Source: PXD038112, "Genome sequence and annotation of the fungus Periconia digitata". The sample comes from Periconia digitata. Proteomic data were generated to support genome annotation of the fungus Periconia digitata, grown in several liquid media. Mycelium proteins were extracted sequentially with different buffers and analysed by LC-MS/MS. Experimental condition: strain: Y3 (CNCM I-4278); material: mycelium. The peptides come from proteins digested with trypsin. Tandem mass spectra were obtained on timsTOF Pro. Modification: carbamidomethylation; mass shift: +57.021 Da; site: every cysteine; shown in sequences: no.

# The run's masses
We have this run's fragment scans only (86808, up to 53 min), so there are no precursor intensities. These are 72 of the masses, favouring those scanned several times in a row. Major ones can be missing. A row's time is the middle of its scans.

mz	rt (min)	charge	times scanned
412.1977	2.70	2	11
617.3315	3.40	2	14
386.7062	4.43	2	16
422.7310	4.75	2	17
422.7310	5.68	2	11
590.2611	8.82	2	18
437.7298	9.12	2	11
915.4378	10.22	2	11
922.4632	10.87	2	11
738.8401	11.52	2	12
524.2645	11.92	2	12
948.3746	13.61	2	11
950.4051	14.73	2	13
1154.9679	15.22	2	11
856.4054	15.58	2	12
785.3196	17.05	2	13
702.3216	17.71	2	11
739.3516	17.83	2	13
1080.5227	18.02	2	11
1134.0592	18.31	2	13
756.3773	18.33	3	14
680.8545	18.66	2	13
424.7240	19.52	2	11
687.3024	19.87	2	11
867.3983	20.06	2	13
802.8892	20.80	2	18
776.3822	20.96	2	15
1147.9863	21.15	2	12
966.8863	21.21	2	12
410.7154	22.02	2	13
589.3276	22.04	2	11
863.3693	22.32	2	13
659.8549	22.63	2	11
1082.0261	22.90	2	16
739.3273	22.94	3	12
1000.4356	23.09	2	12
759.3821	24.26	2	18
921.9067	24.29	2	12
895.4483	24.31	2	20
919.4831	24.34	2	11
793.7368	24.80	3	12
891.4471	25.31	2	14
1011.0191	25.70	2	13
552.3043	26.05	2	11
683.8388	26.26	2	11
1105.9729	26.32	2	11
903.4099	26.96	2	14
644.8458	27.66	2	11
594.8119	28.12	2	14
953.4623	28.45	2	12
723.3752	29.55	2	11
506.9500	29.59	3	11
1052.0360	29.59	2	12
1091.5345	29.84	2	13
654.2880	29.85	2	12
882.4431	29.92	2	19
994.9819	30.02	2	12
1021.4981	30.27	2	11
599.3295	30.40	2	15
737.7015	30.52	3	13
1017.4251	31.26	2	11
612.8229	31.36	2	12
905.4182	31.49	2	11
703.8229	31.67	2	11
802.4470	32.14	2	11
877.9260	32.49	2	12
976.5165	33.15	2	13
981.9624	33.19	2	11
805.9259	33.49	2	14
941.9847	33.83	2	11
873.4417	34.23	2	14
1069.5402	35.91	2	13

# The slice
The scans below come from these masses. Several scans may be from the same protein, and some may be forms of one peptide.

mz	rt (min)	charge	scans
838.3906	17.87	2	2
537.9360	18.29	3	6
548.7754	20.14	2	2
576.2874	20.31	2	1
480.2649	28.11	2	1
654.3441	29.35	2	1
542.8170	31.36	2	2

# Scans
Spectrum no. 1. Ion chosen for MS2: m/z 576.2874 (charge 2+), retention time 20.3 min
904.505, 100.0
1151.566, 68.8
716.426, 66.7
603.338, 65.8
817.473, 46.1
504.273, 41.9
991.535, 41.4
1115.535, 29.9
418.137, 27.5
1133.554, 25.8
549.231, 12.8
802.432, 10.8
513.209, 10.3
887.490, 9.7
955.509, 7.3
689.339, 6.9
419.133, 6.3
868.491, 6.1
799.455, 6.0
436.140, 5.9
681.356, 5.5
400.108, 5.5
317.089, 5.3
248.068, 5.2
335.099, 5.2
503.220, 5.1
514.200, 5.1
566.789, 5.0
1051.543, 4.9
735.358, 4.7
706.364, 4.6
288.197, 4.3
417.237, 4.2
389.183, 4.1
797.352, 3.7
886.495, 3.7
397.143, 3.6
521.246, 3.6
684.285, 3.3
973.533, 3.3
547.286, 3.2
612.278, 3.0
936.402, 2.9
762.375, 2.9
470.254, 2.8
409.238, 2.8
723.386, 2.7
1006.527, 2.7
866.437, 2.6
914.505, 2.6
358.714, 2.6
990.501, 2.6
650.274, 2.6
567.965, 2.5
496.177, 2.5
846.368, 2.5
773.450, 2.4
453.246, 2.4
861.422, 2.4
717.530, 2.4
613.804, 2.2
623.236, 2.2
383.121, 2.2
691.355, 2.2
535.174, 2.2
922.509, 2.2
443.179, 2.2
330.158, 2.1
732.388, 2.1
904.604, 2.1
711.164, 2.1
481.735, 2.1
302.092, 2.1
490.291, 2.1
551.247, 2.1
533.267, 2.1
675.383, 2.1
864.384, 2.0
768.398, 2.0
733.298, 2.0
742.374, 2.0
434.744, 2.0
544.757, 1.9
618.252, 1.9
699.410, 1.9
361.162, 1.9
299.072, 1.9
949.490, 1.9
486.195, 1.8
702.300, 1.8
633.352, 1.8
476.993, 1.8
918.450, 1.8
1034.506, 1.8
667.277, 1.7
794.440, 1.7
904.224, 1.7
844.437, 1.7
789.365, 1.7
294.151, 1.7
Proposed peptide: CSSTLVSELR, probability 0.99
From: Vacuolar protein sorting-associated protein 35 (PDIGIT_LOCUS13232, A0A9W4URE9)
Fragment assignments: [(288.197, "y2 +LR"), (417.237, "y3 +E"), (504.273, "y4 +S"), (603.338, "y5 +V"), (716.426, "y6 +L"), (358.714, "y6++"), (817.473, "y7 +T"), (409.238, "y7++"), (904.505, "y8 +S"), (991.535, "y9 +S"), (248.068, "b2 +CS"), (335.099, "b3 +S"), (436.140, "b4 +T"), (549.231, "b5 +L"), (799.455, "y7-H2O"), (886.495, "y8-H2O"), (973.533, "y9-H2O"), (317.089, "b3-H2O"), (418.137, "b4-H2O"), (846.368, "b8-H2O"), (1151.566, "precursor")]

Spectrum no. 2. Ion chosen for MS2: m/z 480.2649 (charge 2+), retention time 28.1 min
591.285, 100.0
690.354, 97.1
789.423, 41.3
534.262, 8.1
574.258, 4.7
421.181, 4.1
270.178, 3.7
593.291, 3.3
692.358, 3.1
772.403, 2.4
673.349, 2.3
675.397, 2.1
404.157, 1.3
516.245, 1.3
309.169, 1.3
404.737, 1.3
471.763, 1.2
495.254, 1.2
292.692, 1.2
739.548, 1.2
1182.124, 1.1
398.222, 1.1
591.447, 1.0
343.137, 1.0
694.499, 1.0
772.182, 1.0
Proposed peptide: GIVVGLMDR, probability 0.99
From: Vacuolar protein sorting-associated protein 35 (PDIGIT_LOCUS13232, A0A9W4URE9)
Fragment assignments: [(421.181, "y3 +MDR"), (534.262, "y4 +L"), (591.285, "y5 +G"), (690.354, "y6 +V"), (789.423, "y7 +V"), (270.178, "b3 +GIV"), (404.157, "y3-NH3"), (574.258, "y5-NH3")]

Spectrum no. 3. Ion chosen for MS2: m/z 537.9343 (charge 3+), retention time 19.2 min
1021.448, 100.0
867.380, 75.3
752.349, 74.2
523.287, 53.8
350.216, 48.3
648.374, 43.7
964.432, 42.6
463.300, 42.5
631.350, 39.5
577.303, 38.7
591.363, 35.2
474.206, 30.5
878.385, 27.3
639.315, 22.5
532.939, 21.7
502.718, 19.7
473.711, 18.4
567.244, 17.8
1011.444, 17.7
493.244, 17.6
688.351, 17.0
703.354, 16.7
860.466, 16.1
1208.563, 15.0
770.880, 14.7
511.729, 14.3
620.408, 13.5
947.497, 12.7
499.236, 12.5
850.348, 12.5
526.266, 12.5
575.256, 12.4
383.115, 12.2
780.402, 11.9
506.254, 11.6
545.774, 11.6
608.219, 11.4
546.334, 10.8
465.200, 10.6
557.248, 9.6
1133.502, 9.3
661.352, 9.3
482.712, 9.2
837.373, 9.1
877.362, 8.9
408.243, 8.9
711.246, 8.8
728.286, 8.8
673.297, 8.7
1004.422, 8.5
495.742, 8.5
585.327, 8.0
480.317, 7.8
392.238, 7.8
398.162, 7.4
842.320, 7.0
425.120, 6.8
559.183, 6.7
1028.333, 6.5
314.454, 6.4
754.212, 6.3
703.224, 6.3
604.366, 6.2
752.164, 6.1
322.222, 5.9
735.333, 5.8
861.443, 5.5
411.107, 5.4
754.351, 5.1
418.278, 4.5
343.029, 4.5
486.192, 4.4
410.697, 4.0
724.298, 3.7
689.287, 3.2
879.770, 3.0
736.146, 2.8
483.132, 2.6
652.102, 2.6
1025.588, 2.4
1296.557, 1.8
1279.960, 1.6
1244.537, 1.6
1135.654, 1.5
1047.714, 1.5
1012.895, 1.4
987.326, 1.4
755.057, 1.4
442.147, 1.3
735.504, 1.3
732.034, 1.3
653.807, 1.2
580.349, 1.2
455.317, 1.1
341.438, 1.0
Proposed peptide: VHLIQGPDNDTQFK, probability 0.99
From: Vacuolar protein sorting-associated protein 35 (PDIGIT_LOCUS13232, A0A9W4URE9)
Fragment assignments: [(523.287, "y4"), (752.349, "y6 +ND"), (867.380, "y7 +D"), (964.432, "y8 +P"), (482.712, "y8++"), (1021.448, "y9 +G"), (575.256, "y10++ +Q"), (688.351, "y12++ +LI"), (350.216, "b3 +VHL"), (463.300, "b4 +I"), (591.363, "b5 +Q"), (648.374, "b6 +G"), (860.466, "b8 +PD"), (506.254, "y4-NH3"), (735.333, "y6-NH3"), (850.348, "y7-NH3"), (473.711, "y8-H2O++"), (474.206, "y8-NH3++"), (1004.422, "y9-NH3"), (502.718, "y9-NH3++"), (631.350, "b6-NH3"), (322.222, "a3"), (398.162, "int. QGPD")]

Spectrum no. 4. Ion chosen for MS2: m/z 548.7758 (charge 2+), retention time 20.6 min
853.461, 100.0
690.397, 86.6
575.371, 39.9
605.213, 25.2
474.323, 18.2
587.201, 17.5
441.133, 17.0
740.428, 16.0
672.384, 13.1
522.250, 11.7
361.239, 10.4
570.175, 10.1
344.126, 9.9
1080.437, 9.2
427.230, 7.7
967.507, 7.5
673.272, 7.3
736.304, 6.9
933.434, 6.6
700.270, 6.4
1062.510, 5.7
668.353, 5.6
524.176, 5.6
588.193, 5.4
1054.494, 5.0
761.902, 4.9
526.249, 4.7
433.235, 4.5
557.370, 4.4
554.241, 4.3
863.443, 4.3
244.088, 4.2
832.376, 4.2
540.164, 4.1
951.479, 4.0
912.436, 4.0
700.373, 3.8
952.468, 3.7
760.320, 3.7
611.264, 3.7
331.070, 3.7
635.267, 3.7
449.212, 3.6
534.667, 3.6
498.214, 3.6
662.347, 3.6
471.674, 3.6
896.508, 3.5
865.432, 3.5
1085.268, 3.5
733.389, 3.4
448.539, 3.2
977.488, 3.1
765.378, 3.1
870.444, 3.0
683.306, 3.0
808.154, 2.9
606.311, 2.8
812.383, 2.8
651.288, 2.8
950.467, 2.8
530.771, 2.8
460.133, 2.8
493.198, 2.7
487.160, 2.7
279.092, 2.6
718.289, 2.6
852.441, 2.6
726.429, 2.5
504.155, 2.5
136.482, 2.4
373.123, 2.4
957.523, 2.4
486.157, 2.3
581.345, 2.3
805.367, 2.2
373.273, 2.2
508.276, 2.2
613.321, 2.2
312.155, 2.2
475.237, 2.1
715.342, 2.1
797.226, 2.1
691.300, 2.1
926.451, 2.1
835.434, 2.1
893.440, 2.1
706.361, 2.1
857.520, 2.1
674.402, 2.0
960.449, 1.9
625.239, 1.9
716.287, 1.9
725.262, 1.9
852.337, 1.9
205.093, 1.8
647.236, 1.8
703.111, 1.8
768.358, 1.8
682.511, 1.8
Proposed peptide: ENYDTLITK, probability 0.99
From: Vacuolar protein sorting-associated protein 35 (PDIGIT_LOCUS13232, A0A9W4URE9)
Fragment assignments: [(361.239, "y3 +ITK"), (474.323, "y4 +L"), (575.371, "y5 +T"), (690.397, "y6 +D"), (853.461, "y7 +Y"), (427.230, "y7++"), (967.507, "y8 +N"), (244.088, "b2 +EN"), (736.304, "b6"), (557.370, "y5-H2O"), (672.384, "y6-H2O"), (835.434, "y7-H2O"), (950.467, "y8-NH3"), (605.213, "b5-H2O"), (718.289, "b6-H2O"), (832.376, "b7-NH3"), (279.092, "int. YD")]

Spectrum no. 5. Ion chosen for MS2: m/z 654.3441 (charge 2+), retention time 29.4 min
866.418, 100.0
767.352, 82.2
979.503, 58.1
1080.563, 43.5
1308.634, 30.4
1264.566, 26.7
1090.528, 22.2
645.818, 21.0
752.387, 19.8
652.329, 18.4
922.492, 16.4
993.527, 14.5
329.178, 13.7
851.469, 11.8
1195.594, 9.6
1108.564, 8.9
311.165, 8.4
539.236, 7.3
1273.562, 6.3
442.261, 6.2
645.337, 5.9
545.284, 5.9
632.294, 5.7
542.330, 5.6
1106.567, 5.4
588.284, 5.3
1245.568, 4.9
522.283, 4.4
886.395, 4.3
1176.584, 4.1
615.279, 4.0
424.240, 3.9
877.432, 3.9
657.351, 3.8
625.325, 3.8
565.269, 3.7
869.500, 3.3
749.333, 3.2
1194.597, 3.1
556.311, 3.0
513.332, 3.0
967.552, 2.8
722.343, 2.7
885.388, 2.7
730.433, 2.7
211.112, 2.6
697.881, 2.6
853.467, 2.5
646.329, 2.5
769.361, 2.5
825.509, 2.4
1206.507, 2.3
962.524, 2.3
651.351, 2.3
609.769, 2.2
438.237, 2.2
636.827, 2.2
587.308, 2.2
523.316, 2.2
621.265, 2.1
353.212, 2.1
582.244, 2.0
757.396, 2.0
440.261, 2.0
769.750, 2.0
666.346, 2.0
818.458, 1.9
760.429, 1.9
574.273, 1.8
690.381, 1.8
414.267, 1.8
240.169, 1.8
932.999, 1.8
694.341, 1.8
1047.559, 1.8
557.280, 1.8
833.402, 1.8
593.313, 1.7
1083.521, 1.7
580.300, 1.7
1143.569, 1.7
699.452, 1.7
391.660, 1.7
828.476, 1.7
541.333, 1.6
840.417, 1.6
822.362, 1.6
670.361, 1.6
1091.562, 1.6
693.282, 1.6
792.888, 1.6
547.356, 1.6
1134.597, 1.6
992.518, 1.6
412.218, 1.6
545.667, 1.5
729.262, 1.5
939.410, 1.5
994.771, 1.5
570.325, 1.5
Proposed peptide: LSQLVDLDNYK, probability 0.95
From: Vacuolar protein sorting-associated protein 35 (PDIGIT_LOCUS13232, A0A9W4URE9)
Fragment assignments: [(539.236, "y4"), (652.329, "y5 +L"), (767.352, "y6 +D"), (866.418, "y7 +V"), (979.503, "y8 +L"), (1194.597, "y10 +SQ"), (329.178, "b3 +LSQ"), (442.261, "b4 +L"), (541.333, "b5 +V"), (749.333, "y6-H2O"), (1090.528, "y9-NH3"), (545.284, "y9-H2O++"), (1176.584, "y10-H2O"), (311.165, "b3-H2O"), (523.316, "b5-H2O"), (1143.569, "b10-H2O"), (414.267, "a4"), (645.337, "precursor-H2O++"), (645.818, "precursor-NH3++")]

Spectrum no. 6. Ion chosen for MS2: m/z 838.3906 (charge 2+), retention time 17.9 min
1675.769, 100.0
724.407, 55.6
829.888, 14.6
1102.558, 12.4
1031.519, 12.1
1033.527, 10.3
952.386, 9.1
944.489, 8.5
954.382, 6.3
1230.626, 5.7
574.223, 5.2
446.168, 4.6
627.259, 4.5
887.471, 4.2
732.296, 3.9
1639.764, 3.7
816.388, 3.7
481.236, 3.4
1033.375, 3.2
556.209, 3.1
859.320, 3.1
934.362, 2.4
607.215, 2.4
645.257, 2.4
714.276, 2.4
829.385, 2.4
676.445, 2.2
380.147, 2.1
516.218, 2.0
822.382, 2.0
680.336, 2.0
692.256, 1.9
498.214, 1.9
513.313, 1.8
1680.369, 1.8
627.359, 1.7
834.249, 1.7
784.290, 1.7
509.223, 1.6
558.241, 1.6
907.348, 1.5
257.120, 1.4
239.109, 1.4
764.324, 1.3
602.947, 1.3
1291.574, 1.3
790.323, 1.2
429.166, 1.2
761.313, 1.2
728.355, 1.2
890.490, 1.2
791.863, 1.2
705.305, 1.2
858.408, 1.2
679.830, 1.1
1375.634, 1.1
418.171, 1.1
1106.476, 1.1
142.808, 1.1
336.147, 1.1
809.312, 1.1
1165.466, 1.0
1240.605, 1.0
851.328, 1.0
Proposed peptide: EGMQQASGYPGGPIQR, probability 0.99
From: Vacuolar protein sorting-associated protein 35 (PDIGIT_LOCUS13232, A0A9W4URE9)
Fragment assignments: [(513.313, "y4"), (627.359, "y6 +GG"), (724.407, "y7 +P"), (887.471, "y8 +Y"), (944.489, "y9 +G"), (1031.519, "y10 +S"), (1102.558, "y11 +A"), (1230.626, "y12 +Q"), (446.168, "b4"), (574.223, "b5 +Q"), (645.257, "b6 +A"), (732.296, "b7 +S"), (952.386, "b9 +GY"), (1106.476, "b11 +PG"), (556.209, "b5-H2O"), (627.259, "b6-H2O"), (714.276, "b7-H2O"), (934.362, "b9-H2O"), (418.171, "a4"), (829.385, "precursor-H2O++"), (829.888, "precursor-NH3++"), (1675.769, "precursor")]

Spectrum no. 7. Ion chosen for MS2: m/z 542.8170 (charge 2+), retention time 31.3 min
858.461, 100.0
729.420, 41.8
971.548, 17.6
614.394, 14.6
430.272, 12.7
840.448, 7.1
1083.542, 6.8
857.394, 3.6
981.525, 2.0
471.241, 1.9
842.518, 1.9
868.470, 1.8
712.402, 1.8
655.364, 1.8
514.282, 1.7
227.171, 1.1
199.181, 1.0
Proposed peptide: LLEDALGVVR, probability 0.99
From: Vacuolar protein sorting-associated protein 35 (PDIGIT_LOCUS13232, A0A9W4URE9)
Fragment assignments: [(430.272, "y4"), (614.394, "y6 +AL"), (729.420, "y7 +D"), (858.461, "y8 +E"), (971.548, "y9 +L"), (227.171, "b2 +LL"), (471.241, "b4 +ED"), (655.364, "b6 +AL"), (712.402, "y7-NH3"), (840.448, "y8-H2O"), (199.181, "a2")]

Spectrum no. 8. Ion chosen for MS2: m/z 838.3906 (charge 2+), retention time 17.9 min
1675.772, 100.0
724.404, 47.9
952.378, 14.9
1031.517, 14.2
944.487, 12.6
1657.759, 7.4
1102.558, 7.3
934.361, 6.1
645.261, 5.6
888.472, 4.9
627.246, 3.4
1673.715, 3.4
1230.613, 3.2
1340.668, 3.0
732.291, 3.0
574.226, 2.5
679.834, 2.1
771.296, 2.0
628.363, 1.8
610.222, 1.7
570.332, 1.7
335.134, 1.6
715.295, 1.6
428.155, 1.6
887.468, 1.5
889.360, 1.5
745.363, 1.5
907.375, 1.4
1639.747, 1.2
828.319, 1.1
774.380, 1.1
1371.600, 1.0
Same precursor as scan 6 and at about the same time. The peaks in common include that scan's b7, b9, y7, y8, y9, y10, y11 and y12.
Proposed peptide: EGMQQASGYPGGPIQR, probability 0.99
From: Vacuolar protein sorting-associated protein 35 (PDIGIT_LOCUS13232, A0A9W4URE9)
Fragment assignments: [(570.332, "y5"), (724.404, "y7 +PG"), (887.468, "y8 +Y"), (944.487, "y9 +G"), (1031.517, "y10 +S"), (1102.558, "y11 +A"), (1230.613, "y12 +Q"), (679.834, "y13++ +Q"), (745.363, "y14++ +M"), (574.226, "b5"), (645.261, "b6 +A"), (732.291, "b7 +S"), (952.378, "b9 +GY"), (1340.668, "y13-H2O"), (428.155, "b4-H2O"), (627.246, "b6-H2O"), (771.296, "b8-H2O"), (934.361, "b9-H2O"), (1675.772, "precursor")]

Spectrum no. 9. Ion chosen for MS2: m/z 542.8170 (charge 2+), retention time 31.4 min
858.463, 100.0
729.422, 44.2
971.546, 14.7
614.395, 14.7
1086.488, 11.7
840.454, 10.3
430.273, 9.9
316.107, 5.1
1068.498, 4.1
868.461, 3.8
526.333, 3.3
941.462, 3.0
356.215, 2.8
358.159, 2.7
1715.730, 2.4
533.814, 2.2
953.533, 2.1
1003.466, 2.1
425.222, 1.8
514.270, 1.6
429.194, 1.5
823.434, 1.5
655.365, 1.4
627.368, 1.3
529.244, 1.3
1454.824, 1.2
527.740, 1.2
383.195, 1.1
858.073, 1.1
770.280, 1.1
Same precursor as scan 7 and at about the same time. The peaks in common include scan 7's b6, y4, y6, y7, y8 and y9.
Proposed peptide: LLEDALGVVR, probability 0.99
From: Vacuolar protein sorting-associated protein 35 (PDIGIT_LOCUS13232, A0A9W4URE9)
Fragment assignments: [(430.273, "y4"), (614.395, "y6 +AL"), (729.422, "y7 +D"), (858.463, "y8 +E"), (971.546, "y9 +L"), (356.215, "b3 +LLE"), (655.365, "b6 +DAL"), (526.333, "y5-NH3"), (840.454, "y8-H2O"), (953.533, "y9-H2O"), (627.368, "a6"), (533.814, "precursor-H2O++"), (358.159, "int. LED"), (429.194, "int. LEDA")]

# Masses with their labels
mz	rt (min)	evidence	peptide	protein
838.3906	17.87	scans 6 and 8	EGMQQASGYPGGPIQR	Vacuolar protein sorting-associated protein 35 (A0A9W4URE9)
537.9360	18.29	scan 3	VHLIQGPDNDTQFK	Vacuolar protein sorting-associated protein 35 (A0A9W4URE9)
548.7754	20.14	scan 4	ENYDTLITK	Vacuolar protein sorting-associated protein 35 (A0A9W4URE9)
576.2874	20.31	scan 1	CSSTLVSELR	Vacuolar protein sorting-associated protein 35 (A0A9W4URE9)
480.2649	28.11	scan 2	GIVVGLMDR	Vacuolar protein sorting-associated protein 35 (A0A9W4URE9)
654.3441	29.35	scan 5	LSQLVDLDNYK	Vacuolar protein sorting-associated protein 35 (A0A9W4URE9)
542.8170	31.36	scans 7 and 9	LLEDALGVVR	Vacuolar protein sorting-associated protein 35 (A0A9W4URE9)

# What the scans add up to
- Scans 1, 2, 3, 4, 5, 6, 7, 8 and 9: 7 peptides of Vacuolar protein sorting-associated protein 35 (PDIGIT_LOCUS13232, A0A9W4URE9). These scans cover residues 78-87, 109-118, 287-297, 354-362, 610-625, 644-657 and 791-799 of its 941 residues.